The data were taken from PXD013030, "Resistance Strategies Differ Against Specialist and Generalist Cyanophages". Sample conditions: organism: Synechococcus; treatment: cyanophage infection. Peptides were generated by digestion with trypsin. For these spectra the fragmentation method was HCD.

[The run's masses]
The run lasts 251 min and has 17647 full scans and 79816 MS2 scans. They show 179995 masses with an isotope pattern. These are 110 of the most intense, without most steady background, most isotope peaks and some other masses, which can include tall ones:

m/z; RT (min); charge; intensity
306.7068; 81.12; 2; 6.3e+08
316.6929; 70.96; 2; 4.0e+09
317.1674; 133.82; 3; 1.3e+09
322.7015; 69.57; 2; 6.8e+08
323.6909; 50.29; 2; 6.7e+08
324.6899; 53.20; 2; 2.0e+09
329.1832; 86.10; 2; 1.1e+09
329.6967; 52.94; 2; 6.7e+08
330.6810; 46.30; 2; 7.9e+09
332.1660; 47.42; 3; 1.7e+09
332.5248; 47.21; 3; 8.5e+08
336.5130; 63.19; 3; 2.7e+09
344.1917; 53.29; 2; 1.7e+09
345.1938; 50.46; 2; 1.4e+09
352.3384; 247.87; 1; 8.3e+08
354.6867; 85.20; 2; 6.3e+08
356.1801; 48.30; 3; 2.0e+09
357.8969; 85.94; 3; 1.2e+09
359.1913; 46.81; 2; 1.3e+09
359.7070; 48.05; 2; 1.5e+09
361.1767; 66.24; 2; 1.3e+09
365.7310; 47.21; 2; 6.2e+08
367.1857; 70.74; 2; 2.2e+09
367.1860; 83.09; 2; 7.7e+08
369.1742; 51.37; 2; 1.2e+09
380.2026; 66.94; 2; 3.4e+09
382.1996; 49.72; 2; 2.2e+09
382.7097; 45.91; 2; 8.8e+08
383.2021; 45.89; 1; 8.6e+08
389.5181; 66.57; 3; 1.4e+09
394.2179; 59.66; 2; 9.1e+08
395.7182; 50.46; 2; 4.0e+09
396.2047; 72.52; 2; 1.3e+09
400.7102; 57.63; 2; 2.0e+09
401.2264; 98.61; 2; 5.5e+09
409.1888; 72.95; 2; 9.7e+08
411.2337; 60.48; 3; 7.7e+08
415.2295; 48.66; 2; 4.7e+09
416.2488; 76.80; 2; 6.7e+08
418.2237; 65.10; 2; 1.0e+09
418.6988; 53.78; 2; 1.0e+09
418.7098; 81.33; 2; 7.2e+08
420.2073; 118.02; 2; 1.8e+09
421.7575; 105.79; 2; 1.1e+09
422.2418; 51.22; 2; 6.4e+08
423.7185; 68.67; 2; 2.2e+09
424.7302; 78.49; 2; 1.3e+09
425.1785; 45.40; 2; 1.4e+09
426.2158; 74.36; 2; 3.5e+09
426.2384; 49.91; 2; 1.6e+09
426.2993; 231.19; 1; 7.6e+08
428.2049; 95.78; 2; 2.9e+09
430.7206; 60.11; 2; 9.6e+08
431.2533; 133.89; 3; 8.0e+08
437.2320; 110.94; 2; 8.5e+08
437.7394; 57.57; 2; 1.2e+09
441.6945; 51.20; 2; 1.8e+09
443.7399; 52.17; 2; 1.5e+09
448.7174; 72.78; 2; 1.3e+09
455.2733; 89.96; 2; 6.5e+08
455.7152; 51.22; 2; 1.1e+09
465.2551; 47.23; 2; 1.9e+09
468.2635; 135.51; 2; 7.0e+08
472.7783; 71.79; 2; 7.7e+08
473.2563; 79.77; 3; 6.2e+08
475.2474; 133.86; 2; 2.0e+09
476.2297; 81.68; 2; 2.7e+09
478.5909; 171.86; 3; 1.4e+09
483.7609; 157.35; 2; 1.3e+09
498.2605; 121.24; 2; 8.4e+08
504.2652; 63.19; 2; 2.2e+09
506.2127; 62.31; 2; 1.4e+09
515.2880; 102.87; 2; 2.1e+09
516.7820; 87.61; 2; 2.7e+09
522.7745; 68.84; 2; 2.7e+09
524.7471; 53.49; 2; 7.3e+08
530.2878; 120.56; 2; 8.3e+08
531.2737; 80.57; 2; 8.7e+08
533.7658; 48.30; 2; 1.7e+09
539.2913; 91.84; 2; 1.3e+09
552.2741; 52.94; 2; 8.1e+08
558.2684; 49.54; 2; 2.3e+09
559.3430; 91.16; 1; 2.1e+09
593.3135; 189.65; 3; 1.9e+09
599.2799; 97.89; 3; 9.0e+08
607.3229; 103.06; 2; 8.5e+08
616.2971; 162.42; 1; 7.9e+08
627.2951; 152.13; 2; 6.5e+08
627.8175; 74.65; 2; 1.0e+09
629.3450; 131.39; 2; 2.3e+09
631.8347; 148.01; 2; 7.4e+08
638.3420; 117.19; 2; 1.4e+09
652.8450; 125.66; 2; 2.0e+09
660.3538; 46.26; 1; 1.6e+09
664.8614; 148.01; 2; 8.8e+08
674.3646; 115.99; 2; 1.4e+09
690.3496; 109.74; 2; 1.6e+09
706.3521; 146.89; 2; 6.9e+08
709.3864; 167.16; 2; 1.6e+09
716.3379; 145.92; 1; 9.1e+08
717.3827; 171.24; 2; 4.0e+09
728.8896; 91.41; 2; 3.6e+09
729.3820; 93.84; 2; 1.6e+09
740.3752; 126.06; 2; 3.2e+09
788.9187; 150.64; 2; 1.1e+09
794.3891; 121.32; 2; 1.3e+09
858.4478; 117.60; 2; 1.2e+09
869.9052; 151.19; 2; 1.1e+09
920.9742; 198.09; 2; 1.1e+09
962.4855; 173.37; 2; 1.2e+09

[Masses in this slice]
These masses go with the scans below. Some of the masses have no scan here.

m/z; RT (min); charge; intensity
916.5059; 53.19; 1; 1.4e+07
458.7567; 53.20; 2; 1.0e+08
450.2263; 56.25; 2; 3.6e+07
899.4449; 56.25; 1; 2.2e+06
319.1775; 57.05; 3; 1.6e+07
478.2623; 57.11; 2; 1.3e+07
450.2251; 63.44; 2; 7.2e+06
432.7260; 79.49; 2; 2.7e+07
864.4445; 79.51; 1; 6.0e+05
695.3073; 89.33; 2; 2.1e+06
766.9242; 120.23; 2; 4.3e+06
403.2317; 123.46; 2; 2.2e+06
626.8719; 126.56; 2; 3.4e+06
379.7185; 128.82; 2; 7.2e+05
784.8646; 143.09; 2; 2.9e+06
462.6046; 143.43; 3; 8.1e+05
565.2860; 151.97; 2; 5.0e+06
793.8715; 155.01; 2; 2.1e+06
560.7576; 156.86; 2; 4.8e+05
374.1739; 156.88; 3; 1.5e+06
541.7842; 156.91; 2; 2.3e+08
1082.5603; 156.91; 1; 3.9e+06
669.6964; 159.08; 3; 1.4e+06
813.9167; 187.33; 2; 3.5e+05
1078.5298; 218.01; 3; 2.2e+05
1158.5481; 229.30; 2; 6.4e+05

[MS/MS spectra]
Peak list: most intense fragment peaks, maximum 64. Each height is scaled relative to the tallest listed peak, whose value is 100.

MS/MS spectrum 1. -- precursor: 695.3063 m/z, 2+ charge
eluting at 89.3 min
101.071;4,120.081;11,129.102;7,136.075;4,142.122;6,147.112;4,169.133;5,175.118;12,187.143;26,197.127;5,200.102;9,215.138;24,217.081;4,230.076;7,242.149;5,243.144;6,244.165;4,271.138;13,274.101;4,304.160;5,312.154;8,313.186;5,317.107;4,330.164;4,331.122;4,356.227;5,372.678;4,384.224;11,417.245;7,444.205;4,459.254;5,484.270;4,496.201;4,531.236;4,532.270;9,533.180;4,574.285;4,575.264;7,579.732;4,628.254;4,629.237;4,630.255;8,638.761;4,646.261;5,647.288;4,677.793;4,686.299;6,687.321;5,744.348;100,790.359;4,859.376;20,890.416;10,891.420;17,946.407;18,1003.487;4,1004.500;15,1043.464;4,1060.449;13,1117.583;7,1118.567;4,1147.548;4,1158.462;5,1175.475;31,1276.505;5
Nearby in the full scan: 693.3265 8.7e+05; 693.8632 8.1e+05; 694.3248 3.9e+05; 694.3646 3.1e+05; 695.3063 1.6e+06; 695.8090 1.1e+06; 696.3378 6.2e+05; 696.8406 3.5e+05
Proposed peptides: {"LTDNSDPDDLER": 0.99}
Labelled peaks: 175.118 = y1 | 187.143 = a2 | 197.127 = b2-H2O | 215.138 = b2 | 217.081 = int(TD) | 230.076 = int(DN) | 304.160 = y2 | 312.154 = b3-H2O | 317.107 = int(DNS) | 330.164 = b3 | 331.122 = int(TDN) | 372.678 = y6++ | 417.245 = y3 | 444.205 = b4 | 531.236 = b5 | 532.270 = y4 | 579.732 = y10-NH3++ | 628.254 = b6-H2O | 629.237 = b6-NH3 | 630.255 = y11-NH3++ | 638.761 = y11++ | 646.261 = b6 | 686.299 = p-H2O++ | 744.348 = y6 | 859.376 = y7 | 946.407 = y8 | 1060.449 = y9 | 1175.475 = y10

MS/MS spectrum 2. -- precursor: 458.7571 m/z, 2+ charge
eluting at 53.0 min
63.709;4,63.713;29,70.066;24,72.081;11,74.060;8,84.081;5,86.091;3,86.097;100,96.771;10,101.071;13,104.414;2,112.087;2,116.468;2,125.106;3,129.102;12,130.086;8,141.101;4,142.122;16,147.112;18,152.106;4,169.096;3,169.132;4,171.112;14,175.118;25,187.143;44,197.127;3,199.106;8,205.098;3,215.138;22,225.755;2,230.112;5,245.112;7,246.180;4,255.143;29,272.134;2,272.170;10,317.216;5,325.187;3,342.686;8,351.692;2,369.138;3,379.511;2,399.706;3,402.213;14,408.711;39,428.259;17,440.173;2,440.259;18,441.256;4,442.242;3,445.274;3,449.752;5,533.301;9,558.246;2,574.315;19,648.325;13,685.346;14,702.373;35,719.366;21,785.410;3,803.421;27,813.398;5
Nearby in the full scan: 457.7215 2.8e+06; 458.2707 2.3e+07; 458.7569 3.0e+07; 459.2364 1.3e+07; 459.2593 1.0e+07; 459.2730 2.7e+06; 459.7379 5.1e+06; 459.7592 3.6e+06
Proposed peptides: {"LTQEQAVK": 0.99}
Labelled peaks: 72.081 = immonium V | 74.060 = immonium T | 84.081 = immonium K-NH3 | 86.097 = immonium L/I | 101.071 = immonium Q | 129.102 = y1-H2O | 130.086 = y1-NH3 | 147.112 = y1 | 171.112 = int(AV) | 187.143 = a2 | 197.127 = b2-H2O | 215.138 = b2 | 230.112 = int(TQ) | 246.180 = y2 | 317.216 = y3 | 325.187 = b3-H2O | 342.686 = y6-H2O++ | 351.692 = y6++ | 402.213 = y7++ | 445.274 = y4 | 449.752 = p-H2O++ | 574.315 = y5 | 685.346 = y6-NH3 | 702.373 = y6 | 785.410 = y7-H2O | 803.421 = y7

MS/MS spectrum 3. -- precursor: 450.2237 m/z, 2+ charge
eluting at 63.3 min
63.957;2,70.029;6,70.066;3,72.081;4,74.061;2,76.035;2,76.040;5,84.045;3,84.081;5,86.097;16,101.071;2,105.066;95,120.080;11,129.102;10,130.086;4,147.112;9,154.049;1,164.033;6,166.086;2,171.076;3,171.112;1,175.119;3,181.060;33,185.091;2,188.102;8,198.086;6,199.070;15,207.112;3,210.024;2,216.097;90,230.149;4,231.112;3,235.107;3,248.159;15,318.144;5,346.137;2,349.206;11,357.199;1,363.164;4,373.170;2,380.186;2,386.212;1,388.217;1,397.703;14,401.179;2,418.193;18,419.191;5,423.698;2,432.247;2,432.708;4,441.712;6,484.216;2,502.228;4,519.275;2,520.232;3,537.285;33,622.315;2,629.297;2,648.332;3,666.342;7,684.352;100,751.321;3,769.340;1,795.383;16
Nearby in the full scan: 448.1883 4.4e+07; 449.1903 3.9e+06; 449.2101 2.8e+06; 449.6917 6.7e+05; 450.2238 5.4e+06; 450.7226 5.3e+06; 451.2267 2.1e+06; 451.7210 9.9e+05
Proposed peptides: {"SQFSTTTK": 0.99}
Labelled peaks: 74.061 = immonium T | 84.045 = immonium Q-NH3 | 84.081 = immonium K-NH3 | 101.071 = immonium Q | 120.080 = immonium F | 129.102 = y1-H2O | 130.086 = y1-NH3 | 147.112 = y1 | 188.102 = a2 | 198.086 = b2-H2O | 199.070 = b2-NH3 | 207.112 = int(FS-CO) | 216.097 = b2 | 230.149 = y2-H2O | 235.107 = int(FS) | 248.159 = y2 | 346.137 = b3-NH3 | 349.206 = y3 | 363.164 = b3 | 397.703 = y7-H2O++ | 432.247 = y4-H2O | 441.712 = p-NH3++ | 519.275 = y5-H2O | 537.285 = y5 | 666.342 = y6-H2O | 684.352 = y6 | 795.383 = y7-NH3

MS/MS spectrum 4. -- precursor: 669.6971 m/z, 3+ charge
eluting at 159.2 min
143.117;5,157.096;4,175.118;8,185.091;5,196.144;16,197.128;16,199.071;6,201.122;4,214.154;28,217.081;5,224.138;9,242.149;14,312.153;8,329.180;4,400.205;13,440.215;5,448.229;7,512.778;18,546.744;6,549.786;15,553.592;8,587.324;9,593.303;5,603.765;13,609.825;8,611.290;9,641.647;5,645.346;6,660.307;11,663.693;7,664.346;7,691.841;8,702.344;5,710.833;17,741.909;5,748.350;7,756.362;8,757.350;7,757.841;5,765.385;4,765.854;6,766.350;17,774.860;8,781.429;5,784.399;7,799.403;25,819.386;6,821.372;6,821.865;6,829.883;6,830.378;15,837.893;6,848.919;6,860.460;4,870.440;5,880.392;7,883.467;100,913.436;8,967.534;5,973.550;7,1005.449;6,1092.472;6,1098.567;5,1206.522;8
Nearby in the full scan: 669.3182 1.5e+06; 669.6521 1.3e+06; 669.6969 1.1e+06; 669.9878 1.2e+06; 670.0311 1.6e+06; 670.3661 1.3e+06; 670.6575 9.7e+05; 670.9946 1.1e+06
Proposed peptides: {"QLPADRPVLFAPDQNLGR": 0.90}
Labelled peaks: 175.118 = y1 | 214.154 = a2 | 224.138 = b2-H2O | 242.149 = b2 | 400.205 = y7++ | 587.324 = y5 | 663.693 = p-H2O+++ | 702.344 = y6 | 741.909 = y13++ | 799.403 = y7 | 860.460 = b8-NH3 | 870.440 = y8 | 883.467 = y16++ | 973.550 = b9-NH3
Probably mixed in: ESIQQTLNSGEAHYWSR, 3+, precursor 669.32. Ions: 217.081 = b2 | 448.229 = y3 | 611.290 = y4 | 748.350 = y5 | 819.386 = y6 | 1005.449 = y8 | 1206.522 = y10

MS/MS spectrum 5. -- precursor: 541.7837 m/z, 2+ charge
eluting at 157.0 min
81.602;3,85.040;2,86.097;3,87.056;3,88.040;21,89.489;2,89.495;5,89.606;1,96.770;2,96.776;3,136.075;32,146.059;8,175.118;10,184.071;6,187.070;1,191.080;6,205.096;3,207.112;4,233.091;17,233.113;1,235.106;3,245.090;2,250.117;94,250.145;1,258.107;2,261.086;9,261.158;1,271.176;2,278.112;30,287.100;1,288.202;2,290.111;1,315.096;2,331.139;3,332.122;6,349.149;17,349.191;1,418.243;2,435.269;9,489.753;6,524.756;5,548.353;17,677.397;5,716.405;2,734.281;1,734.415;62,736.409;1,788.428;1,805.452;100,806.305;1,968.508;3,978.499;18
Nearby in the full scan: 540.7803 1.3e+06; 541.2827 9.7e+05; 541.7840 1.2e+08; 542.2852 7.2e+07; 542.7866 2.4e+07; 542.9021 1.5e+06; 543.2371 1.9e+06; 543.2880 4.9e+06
Proposed peptides: {"NYAGEIFLR": 0.99}
Labelled peaks: 86.097 = immonium L/I | 87.056 = a1 | 136.075 = immonium Y | 175.118 = y1 | 187.070 = int(GE) | 207.112 = int(YA-CO) | 235.106 = int(YA) | 250.117 = a2 | 258.107 = int(AGE) | 261.086 = b2-NH3 | 261.158 = int(IF) | 271.176 = y2-NH3 | 278.112 = b2 | 288.202 = y2 | 331.139 = b3-H2O | 332.122 = b3-NH3 | 349.149 = b3 | 418.243 = y3-NH3 | 435.269 = y3 | 548.353 = y4 | 677.397 = y5 | 716.405 = y6-H2O | 734.415 = y6 | 788.428 = y7-NH3 | 805.452 = y7 | 968.508 = y8

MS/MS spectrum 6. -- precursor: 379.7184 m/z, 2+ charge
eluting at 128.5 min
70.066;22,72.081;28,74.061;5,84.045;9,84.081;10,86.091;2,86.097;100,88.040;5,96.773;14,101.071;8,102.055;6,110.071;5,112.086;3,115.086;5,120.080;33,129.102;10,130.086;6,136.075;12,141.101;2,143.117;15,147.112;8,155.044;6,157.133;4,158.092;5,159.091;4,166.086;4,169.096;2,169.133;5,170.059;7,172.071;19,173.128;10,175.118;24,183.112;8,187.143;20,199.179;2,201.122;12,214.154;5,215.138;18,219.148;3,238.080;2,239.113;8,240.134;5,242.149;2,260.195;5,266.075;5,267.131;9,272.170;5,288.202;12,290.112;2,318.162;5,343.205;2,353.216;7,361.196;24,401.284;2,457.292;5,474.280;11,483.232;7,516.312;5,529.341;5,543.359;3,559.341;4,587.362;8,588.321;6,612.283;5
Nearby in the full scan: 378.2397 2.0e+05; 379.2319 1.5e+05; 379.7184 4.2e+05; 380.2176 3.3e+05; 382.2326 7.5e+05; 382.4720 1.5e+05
Proposed peptides: no peptide assigned

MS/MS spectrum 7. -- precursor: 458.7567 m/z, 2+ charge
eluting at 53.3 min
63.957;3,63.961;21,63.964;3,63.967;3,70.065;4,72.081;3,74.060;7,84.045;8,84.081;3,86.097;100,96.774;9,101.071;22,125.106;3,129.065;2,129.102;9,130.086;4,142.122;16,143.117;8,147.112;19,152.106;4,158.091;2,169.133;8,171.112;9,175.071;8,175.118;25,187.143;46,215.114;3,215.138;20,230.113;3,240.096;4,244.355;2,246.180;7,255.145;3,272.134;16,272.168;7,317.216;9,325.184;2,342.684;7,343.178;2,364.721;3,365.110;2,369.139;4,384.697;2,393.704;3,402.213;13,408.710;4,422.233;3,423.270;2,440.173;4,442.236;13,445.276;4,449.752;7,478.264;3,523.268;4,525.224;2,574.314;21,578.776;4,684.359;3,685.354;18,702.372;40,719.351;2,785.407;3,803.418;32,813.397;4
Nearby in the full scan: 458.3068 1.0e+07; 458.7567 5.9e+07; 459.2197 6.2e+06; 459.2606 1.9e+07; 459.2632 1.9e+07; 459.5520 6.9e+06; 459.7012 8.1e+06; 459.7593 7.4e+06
The same precursor as scan 2 and at about the same time. Recurring here: that scan's y1, y2, y3, y4, y5, y6, y7 and y7++.
Proposed peptides: {"LTQEQAVK": 0.99}
Labelled peaks: 72.081 = immonium V | 74.060 = immonium T | 84.045 = immonium E-H2O | 84.081 = immonium K-NH3 | 86.097 = immonium L/I | 101.071 = immonium Q | 129.102 = y1-H2O | 130.086 = y1-NH3 | 143.117 = int(AV-CO) | 147.112 = y1 | 171.112 = int(AV) | 187.143 = a2 | 215.138 = b2 | 230.113 = int(TQ) | 246.180 = y2 | 317.216 = y3 | 325.184 = b3-H2O | 342.684 = y6-H2O++ | 343.178 = y6-NH3++ | 393.704 = y7-NH3++ | 402.213 = y7++ | 445.276 = y4 | 449.752 = p-H2O++ | 574.314 = y5 | 684.359 = y6-H2O | 702.372 = y6 | 785.407 = y7-H2O | 803.418 = y7

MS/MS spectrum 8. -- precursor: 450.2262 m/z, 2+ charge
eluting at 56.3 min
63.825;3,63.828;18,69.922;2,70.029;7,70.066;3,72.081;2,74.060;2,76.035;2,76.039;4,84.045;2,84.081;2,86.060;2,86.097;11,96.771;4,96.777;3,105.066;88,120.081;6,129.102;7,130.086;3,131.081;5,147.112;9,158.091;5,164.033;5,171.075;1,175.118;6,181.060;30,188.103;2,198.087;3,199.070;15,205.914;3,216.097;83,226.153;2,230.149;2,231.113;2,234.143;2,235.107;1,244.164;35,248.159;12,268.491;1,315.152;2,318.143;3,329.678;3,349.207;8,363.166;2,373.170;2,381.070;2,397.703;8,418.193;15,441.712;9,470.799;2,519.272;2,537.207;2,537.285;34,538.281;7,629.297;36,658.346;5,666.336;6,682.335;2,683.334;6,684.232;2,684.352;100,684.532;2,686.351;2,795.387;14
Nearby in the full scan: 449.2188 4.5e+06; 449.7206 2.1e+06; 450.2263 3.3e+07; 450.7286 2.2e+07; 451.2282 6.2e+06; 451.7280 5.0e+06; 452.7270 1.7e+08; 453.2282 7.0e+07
The same precursor as scan 3, but 7 min earlier. Recurring here: scan 3's b2, b3, y1, y2, y3, y5 and y6.
Proposed peptides: {"SQFSTTTK": 0.99}
Labelled peaks: 74.060 = immonium T | 84.045 = immonium Q-NH3 | 84.081 = immonium K-NH3 | 120.081 = immonium F | 129.102 = y1-H2O | 130.086 = y1-NH3 | 147.112 = y1 | 188.103 = a2 | 198.087 = b2-H2O | 199.070 = b2-NH3 | 216.097 = b2 | 230.149 = y2-H2O | 235.107 = int(FS) | 248.159 = y2 | 349.207 = y3 | 363.166 = b3 | 397.703 = y7-H2O++ | 441.712 = p-NH3++ | 519.272 = y5-H2O | 537.285 = y5 | 666.336 = y6-H2O | 684.352 = y6 | 795.387 = y7-NH3

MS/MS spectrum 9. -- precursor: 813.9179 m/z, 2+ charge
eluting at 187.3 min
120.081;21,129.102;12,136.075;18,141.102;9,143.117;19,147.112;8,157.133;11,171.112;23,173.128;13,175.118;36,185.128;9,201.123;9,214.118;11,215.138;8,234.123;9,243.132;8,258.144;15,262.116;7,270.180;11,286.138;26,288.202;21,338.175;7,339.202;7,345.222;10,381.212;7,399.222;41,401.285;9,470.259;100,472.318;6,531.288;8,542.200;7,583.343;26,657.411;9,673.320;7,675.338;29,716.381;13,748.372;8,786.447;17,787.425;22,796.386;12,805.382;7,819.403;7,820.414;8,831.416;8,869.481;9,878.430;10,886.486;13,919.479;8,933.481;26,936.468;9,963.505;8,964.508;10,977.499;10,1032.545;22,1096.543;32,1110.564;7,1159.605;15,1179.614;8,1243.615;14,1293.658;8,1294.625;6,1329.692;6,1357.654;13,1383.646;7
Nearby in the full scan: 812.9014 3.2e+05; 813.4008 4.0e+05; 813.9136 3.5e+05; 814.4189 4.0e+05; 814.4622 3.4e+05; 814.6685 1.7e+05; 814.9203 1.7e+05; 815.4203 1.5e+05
Proposed peptides: {"GLVNFYM[+15.9949]ENAAIIR": 0.99}
Labelled peaks: 120.081 = immonium F | 136.075 = immonium Y | 143.117 = a2 | 171.112 = b2 | 175.118 = y1 | 270.180 = b3 | 288.202 = y2 | 401.285 = y3 | 472.318 = y4 | 531.288 = b5 | 657.411 = y6 | 786.447 = y7 | 869.481 = y8-CH4SO | 933.481 = y8 | 1032.545 = y9-CH4SO | 1096.543 = y9 | 1179.614 = y10-CH4SO | 1243.615 = y10 | 1293.658 = y11-CH4SO | 1357.654 = y11

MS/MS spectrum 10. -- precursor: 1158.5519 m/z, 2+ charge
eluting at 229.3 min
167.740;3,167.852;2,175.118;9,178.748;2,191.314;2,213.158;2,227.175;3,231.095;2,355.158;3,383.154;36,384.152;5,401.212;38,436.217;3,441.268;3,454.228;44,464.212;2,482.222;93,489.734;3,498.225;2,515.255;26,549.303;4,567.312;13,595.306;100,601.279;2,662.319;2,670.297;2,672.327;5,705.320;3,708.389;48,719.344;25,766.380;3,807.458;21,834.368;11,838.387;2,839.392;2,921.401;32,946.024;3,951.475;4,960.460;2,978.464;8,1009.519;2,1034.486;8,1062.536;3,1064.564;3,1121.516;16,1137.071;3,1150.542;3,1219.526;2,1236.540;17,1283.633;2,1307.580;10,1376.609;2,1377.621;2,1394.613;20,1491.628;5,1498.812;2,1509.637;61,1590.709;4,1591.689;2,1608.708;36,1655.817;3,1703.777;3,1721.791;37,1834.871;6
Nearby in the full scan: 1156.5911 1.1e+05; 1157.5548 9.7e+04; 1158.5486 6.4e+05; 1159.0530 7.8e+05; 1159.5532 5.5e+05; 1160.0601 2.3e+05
Proposed peptides: {"[-17.0265]-QVGDVILVDSADSLSDGFNPER": 0.99}
Labelled peaks: 175.118 = y1 | 213.158 = int(VI) | 227.175 = int(IL) | 355.158 = a4 | 383.154 = b4 | 401.212 = y3 | 441.268 = int(DVIL) | 454.228 = a5 | 464.212 = b5-H2O | 482.222 = b5 | 498.225 = y4-NH3 | 515.255 = y4 | 567.312 = a6 | 595.306 = b6 | 662.319 = y5 | 708.389 = b7 | 719.344 = y6 | 807.458 = b8 | 834.368 = y7 | 921.401 = y8 | 1009.519 = b10 | 1034.486 = y9 | 1062.536 = b11-H2O | 1121.516 = y10 | 1219.526 = y11-NH3 | 1236.540 = y11 | 1307.580 = y12 | 1376.609 = y13-H2O | 1377.621 = y13-H2O isotope | 1394.613 = y13 | 1491.628 = y14-H2O | 1509.637 = y14 | 1590.709 = y15-H2O | 1591.689 = y15-NH3 | 1608.708 = y15 | 1703.777 = y16-H2O | 1721.791 = y16 | 1834.871 = y17

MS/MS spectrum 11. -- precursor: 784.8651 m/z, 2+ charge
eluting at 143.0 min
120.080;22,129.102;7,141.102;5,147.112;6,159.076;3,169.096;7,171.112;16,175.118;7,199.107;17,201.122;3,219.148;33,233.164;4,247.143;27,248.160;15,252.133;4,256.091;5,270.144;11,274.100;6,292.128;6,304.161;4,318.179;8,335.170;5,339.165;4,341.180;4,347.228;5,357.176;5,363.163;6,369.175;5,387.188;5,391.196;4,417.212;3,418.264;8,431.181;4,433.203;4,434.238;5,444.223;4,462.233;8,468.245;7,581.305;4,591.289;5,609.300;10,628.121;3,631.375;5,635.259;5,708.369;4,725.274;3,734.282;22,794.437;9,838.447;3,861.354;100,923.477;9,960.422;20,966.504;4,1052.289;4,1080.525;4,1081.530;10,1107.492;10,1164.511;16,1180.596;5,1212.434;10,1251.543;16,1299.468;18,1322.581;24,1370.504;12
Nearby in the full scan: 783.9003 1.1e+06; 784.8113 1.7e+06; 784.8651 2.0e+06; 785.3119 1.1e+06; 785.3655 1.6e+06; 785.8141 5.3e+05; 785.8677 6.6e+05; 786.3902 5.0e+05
Proposed peptides: {"FVASGFVPESDEER": 0.99}
Labelled peaks: 120.080 = immonium F | 159.076 = int(AS) | 171.112 = int(VA) | 175.118 = y1 | 219.148 = a2 | 247.143 = b2 | 292.128 = int(SGF) | 304.161 = y2 | 318.179 = b3 | 363.163 = int(ASGF) | 391.196 = int(SGFV) | 431.181 = y7++ | 433.203 = y3 | 434.238 = a5 | 444.223 = b5-H2O | 462.233 = b5 | 581.305 = a6 | 591.289 = b6-H2O | 609.300 = b6 | 635.259 = y5 | 708.369 = b7 | 861.354 = y7 | 960.422 = y8 | 1107.492 = y9 | 1164.511 = y10 | 1251.543 = y11 | 1322.581 = y12

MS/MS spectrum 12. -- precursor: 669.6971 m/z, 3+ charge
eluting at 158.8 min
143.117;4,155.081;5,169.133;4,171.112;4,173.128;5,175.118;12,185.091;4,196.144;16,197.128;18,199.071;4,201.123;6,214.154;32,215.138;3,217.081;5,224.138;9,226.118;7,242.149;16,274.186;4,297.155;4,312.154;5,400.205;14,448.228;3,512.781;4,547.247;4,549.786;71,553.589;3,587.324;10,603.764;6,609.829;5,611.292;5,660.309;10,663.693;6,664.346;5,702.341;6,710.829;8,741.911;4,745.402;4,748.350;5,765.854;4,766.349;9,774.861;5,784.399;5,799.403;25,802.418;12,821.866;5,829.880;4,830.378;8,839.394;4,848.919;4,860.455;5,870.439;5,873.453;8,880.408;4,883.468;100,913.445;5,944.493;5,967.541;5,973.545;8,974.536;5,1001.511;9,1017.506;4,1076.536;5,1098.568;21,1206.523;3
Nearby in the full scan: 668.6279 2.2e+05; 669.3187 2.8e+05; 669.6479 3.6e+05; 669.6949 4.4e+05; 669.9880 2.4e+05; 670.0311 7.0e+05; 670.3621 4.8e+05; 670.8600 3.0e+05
Same precursor as scan 4 and at about the same time. Recurring here: scan 4's b2, y1, y5, y7, y7++, y8, y13++ and y16++.
Proposed peptides: {"QLPADRPVLFAPDQNLGR": 0.90}
Labelled peaks: 143.117 = int(LG-CO) | 169.133 = int(PV-CO) | 171.112 = int(LG) | 175.118 = y1 | 197.128 = int(PV) | 214.154 = a2 | 224.138 = b2-H2O | 242.149 = b2 | 400.205 = y7++ | 587.324 = y5 | 663.693 = p-H2O+++ | 741.911 = y13++ | 799.403 = y7 | 860.455 = b8-NH3 | 870.439 = y8 | 883.468 = y16++ | 973.545 = b9-NH3 | 1017.506 = y9
Probably mixed in: ESIQQTLNSGEAHYWSR, 3+, precursor 669.32. Ions: 217.081 = b2 | 448.228 = y3 | 611.292 = y4 | 748.350 = y5 | 1206.523 = y10

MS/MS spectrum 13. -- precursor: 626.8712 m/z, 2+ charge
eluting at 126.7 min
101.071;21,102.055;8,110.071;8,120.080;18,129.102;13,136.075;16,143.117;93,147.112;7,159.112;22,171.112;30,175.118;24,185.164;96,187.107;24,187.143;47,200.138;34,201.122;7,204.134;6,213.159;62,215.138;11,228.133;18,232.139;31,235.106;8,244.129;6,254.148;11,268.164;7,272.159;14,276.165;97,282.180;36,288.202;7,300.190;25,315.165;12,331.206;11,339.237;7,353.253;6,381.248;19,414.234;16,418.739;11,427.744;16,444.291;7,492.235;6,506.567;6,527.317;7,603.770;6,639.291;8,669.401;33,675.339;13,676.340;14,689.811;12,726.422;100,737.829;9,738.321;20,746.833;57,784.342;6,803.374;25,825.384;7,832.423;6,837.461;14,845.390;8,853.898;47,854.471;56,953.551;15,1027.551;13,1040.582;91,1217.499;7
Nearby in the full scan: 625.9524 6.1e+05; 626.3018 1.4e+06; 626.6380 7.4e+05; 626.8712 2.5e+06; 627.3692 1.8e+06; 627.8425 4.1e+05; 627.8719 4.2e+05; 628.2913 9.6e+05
Proposed peptides: {"IVSVQGPQLVGR": 0.99}
Labelled peaks: 101.071 = immonium Q | 159.112 = int(VS-CO) | 175.118 = y1 | 185.164 = a2 | 187.107 = int(VS) | 200.138 = int(VQ-CO) | 213.159 = b2 | 228.133 = int(VQ) | 232.139 = y2 | 282.180 = b3-H2O | 300.190 = b3 | 315.165 = int(SVQ) | 331.206 = y3 | 381.248 = b4-H2O | 414.234 = int(VSVQ) | 427.744 = y8++ | 444.291 = y4 | 527.317 = b5 | 669.401 = y6 | 726.422 = y7 | 837.461 = y8-NH3 | 953.551 = y9 | 1040.582 = y10

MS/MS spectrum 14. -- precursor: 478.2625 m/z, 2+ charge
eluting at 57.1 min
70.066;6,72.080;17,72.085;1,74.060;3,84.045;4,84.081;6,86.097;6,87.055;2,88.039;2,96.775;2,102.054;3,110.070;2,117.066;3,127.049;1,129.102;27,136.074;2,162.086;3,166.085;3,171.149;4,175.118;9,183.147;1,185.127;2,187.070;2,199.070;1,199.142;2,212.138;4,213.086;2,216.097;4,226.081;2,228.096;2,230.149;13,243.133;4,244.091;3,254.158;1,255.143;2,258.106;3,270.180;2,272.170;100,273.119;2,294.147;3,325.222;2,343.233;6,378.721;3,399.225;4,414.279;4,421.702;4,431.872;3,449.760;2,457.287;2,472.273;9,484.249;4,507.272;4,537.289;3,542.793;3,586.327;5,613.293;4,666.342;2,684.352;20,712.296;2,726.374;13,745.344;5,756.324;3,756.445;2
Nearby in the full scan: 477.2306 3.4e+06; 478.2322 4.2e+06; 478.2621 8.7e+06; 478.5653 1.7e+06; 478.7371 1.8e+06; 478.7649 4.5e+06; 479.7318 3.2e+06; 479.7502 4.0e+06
Proposed peptides: {"TKLEPDPR": 0.99}
Labelled peaks: 70.066 = immonium P | 74.060 = a1 | 84.045 = immonium E-H2O | 84.081 = immonium K-NH3 | 86.097 = immonium L/I | 88.039 = immonium D | 102.054 = immonium E | 175.118 = y1 | 212.138 = b2-H2O | 213.086 = int(PD) | 230.149 = b2 | 243.133 = int(LE) | 254.158 = y2-H2O | 255.143 = y2-NH3 | 272.170 = y2 | 325.222 = b3-H2O | 343.233 = b3 | 472.273 = b4 | 484.249 = y4 | 613.293 = y5 | 666.342 = b6-H2O | 684.352 = b6 | 726.374 = y6

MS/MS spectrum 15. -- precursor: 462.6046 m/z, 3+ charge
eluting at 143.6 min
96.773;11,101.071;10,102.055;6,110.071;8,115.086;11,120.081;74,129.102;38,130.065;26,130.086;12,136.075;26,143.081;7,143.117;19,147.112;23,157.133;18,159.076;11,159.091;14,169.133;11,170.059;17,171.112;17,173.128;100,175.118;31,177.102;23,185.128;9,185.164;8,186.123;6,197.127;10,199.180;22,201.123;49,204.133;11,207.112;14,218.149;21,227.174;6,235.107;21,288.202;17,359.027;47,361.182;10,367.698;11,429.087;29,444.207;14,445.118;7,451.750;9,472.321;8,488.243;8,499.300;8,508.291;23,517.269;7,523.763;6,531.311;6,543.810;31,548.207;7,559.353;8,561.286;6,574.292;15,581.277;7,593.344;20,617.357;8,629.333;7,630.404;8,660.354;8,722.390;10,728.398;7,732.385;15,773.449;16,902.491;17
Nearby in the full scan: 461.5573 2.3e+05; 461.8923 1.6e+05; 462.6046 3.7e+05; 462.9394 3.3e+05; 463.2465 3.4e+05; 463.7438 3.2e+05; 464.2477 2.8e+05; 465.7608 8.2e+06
Proposed peptides: {"SLVALEGK[+57.0215]IAEAK": 0.70}
Labelled peaks: 102.055 = immonium E | 129.102 = y1-H2O | 130.086 = y1-NH3 | 147.112 = y1 | 173.128 = a2 | 201.123 = b2 | 218.149 = y2 | 451.750 = y8++ | 508.291 = y9++ | 531.311 = y5 | 543.810 = y10++ | 593.344 = y11++ | 773.449 = y7 | 902.491 = y8

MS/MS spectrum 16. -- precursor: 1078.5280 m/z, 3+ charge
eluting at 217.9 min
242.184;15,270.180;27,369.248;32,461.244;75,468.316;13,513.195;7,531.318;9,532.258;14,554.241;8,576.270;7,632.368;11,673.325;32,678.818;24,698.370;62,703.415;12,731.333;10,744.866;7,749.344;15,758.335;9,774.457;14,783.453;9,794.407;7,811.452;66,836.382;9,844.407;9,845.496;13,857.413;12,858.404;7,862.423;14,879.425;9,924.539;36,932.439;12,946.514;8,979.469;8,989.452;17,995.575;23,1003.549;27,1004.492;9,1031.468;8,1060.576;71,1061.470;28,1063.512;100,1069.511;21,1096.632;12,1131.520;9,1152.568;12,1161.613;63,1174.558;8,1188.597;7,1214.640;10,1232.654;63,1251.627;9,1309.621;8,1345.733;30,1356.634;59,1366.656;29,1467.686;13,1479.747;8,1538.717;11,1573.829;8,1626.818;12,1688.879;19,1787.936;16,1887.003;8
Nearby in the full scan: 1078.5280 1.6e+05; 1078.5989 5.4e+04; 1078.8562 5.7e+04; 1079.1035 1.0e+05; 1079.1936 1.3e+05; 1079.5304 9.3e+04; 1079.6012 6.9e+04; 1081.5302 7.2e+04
Proposed peptides: {"GFAASDTVLSSSSLVSSVATGM[+15.9949]VPSGWSATTTR": 0.90}
Labelled peaks: 461.244 = y4-NH3 | 532.258 = y10++ | 731.333 = b8-H2O | 749.344 = b8 | 844.407 = b9-H2O | 862.423 = b9 | 879.425 = y8 | 1063.512 = y10 | 1309.621 = y12 | 1366.656 = y13 | 1467.686 = y14 | 1479.747 = y30++ | 1538.717 = y15

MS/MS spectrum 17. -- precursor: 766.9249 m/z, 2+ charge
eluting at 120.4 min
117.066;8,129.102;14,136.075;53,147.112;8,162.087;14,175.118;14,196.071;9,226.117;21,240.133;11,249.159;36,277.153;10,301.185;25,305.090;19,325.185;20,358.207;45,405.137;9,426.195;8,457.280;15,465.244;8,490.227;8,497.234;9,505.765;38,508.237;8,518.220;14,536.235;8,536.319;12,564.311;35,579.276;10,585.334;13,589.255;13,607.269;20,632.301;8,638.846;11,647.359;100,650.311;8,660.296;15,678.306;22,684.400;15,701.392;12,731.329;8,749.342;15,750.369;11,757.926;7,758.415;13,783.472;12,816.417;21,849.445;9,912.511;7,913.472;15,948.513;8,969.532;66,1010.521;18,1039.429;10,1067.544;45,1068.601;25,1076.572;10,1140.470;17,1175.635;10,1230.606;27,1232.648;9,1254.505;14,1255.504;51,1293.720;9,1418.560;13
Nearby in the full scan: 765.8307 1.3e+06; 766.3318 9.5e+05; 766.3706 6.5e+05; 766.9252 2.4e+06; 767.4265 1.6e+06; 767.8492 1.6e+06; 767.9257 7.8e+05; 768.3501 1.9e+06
Proposed peptides: no reliable match

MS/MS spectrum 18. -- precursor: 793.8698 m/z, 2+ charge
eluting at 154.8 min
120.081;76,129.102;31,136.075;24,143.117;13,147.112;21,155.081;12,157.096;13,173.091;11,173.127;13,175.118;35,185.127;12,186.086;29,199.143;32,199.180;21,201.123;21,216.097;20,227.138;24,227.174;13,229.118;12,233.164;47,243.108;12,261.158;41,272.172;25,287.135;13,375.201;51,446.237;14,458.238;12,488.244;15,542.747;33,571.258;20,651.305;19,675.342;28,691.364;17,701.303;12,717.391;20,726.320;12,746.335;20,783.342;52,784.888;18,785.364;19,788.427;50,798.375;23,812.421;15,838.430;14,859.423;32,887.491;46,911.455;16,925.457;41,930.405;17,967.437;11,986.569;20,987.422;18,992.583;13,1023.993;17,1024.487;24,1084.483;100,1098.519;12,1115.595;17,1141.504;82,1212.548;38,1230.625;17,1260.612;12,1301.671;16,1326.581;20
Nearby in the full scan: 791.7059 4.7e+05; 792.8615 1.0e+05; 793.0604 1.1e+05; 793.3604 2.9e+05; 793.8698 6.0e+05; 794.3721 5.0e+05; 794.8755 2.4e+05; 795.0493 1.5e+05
Proposed peptides: {"FLNAGPGFGGSC[+57.0215]FQK": 0.99}
Labelled peaks: 120.081 = immonium F | 129.102 = y1-H2O | 147.112 = y1 | 155.081 = int(GP) | 186.086 = int(NA) | 233.164 = a2 | 243.108 = int(NAG) | 261.158 = b2 | 375.201 = b3 | 446.237 = b4 | 542.747 = y10++ | 571.258 = y11++ | 726.320 = y6 | 783.342 = y7 | 785.364 = p-NH3++ | 930.405 = y8 | 987.422 = y9 | 1084.483 = y10 | 1141.504 = y11 | 1212.548 = y12 | 1326.581 = y13

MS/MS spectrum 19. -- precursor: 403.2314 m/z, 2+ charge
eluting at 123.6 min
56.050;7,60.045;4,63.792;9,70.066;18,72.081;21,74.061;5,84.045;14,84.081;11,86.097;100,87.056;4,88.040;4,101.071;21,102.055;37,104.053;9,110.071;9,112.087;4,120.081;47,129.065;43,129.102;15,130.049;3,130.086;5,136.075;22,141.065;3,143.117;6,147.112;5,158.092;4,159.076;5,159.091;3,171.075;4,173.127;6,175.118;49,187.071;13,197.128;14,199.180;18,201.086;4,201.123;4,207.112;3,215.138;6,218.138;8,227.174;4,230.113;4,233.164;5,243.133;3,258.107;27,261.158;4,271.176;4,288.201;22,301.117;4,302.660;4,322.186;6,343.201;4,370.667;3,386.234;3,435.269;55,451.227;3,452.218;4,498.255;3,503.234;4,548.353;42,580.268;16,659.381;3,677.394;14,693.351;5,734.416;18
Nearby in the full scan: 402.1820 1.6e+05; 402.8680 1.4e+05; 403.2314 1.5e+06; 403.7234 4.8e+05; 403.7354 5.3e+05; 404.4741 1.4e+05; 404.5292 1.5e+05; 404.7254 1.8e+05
Proposed peptides: no confident match

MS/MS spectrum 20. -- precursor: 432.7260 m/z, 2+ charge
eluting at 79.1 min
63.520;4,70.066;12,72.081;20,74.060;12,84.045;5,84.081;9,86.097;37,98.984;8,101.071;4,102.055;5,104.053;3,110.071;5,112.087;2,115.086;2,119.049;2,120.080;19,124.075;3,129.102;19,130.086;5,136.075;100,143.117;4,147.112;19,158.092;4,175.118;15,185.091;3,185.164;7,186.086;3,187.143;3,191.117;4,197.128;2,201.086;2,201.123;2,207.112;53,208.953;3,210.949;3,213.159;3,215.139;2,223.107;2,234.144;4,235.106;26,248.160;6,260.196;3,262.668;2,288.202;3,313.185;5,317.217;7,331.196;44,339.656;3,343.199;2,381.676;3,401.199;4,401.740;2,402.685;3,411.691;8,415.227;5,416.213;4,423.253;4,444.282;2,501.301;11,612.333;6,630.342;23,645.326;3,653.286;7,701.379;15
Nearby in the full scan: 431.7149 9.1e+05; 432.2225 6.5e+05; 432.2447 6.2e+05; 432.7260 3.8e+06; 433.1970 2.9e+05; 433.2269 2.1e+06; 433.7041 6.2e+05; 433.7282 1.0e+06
Proposed peptides: {"YAEGLPSK": 0.99}
Labelled peaks: 70.066 = immonium P | 84.045 = immonium E-H2O | 84.081 = immonium K-NH3 | 86.097 = immonium L/I | 102.055 = immonium E | 129.102 = y1-H2O | 130.086 = y1-NH3 | 136.075 = immonium Y | 147.112 = y1 | 185.091 = int(PS) | 201.086 = int(AE) | 207.112 = a2 | 234.144 = y2 | 235.106 = b2 | 313.185 = y3-H2O | 331.196 = y3 | 444.282 = y4 | 501.301 = y5 | 612.333 = y6-H2O | 630.342 = y6 | 701.379 = y7

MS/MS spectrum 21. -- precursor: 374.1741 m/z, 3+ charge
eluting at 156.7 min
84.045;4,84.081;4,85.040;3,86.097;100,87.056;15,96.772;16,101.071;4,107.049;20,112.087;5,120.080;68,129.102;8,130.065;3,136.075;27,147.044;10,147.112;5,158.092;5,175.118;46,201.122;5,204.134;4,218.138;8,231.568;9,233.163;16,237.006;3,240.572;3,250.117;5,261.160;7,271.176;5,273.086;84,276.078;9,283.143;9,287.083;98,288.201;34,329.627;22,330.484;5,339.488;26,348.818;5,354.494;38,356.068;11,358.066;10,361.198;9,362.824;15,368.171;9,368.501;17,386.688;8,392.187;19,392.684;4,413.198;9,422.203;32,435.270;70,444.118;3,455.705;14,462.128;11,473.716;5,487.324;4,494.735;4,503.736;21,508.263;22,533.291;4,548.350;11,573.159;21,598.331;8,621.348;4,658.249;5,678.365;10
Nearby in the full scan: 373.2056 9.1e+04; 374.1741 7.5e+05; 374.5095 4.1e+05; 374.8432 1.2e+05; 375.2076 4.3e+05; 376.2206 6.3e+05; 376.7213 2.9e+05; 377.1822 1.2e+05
Relative to scan 5, this peptide measures about 37.95 Da heavier. The peaks in common include scan 5's y1, y2, y3 and y4.
Proposed peptides: {"NYAGEIFLR, carrying a calcium ion in place of two protons (+37.947 Da) at an undetermined site": 0.90}
Labelled peaks: 86.097 = immonium L/I | 87.056 = a1 | 112.087 = immonium R-NH3 | 120.080 = immonium F | 136.075 = immonium Y | 158.092 = y1-NH3 | 175.118 = y1 | 218.138 = y3++ | 233.163 = int(IF-CO) | 250.117 = a2 | 261.160 = int(IF) | 271.176 = y2-NH3 | 288.201 = y2 | 368.171 = p-H2O+++ | 368.501 = p-NH3+++ | 386.688 = y6++ | 413.198 = y7-H2O++ | 422.203 = y7++ | 435.270 = y3 | 494.735 = y8-H2O++ | 503.736 = y8++ | 548.350 = y4 | 573.159 = b5

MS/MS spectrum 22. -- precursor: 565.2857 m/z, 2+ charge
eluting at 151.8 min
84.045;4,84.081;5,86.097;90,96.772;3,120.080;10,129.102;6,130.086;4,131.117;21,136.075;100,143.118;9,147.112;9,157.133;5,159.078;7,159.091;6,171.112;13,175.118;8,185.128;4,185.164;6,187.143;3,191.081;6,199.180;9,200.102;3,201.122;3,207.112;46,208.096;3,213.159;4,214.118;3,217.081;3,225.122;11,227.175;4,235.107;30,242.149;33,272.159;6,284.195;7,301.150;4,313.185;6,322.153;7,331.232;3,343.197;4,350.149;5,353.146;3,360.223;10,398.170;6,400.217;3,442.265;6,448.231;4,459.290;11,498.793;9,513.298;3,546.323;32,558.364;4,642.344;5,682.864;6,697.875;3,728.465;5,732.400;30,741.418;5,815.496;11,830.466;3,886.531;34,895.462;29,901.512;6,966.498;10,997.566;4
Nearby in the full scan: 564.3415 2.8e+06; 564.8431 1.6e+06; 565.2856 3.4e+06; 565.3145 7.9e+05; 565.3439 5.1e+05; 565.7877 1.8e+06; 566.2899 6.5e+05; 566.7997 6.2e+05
Proposed peptides: {"YAYWSVNVK": 0.99}
Labelled peaks: 84.081 = immonium K-NH3 | 129.102 = y1-H2O | 130.086 = y1-NH3 | 136.075 = immonium Y | 147.112 = y1 | 159.091 = immonium W | 207.112 = a2 | 214.118 = int(VN) | 235.107 = b2 | 301.150 = int(SVN) | 322.153 = int(YW-CO) | 343.197 = y3-NH3 | 350.149 = int(YW) | 360.223 = y3 | 398.170 = b3 | 442.265 = y4-NH3 | 448.231 = y7++ | 459.290 = y4 | 546.323 = y5 | 732.400 = y6 | 895.462 = y7 | 966.498 = y8
Probably mixed in: LQASGLVQALK, 2+, precursor 564.34. Ions: 242.149 = b2 | 313.185 = b3 | 331.232 = y3 | 400.217 = b4 | 728.465 = y7 | 815.496 = y8 | 886.531 = y9

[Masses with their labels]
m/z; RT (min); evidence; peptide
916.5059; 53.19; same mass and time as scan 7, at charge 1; LTQEQAVK
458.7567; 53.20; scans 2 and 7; LTQEQAVK
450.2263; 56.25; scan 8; SQFSTTTK
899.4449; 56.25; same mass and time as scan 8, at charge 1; SQFSTTTK
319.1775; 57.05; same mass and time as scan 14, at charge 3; TKLEPDPR
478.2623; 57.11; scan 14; TKLEPDPR
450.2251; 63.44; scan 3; SQFSTTTK
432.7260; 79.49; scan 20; YAEGLPSK
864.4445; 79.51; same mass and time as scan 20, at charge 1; YAEGLPSK
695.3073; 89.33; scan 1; LTDNSDPDDLER
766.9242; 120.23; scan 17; unknown
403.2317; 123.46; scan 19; unknown
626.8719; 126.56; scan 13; IVSVQGPQLVGR
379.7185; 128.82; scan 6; unknown
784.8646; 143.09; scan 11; FVASGFVPESDEER
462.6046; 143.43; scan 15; SLVALEGK[+57.0215]IAEAK (uncertain)
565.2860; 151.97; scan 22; YAYWSVNVK
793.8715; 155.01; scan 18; FLNAGPGFGGSC[+57.0215]FQK
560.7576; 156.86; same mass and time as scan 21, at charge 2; NYAGEIFLR and a calcium ion in place of two protons (+37.947 Da), position not fixed by the fragments
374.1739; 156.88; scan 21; NYAGEIFLR with a calcium ion in place of two protons (+37.947 Da); the site is not settled
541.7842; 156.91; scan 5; NYAGEIFLR
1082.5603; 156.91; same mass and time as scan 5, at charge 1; NYAGEIFLR
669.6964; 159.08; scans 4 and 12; QLPADRPVLFAPDQNLGR
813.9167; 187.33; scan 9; GLVNFYM[+15.9949]ENAAIIR
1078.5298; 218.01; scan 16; GFAASDTVLSSSSLVSSVATGM[+15.9949]VPSGWSATTTR
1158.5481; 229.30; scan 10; [-17.0265]-QVGDVILVDSADSLSDGFNPER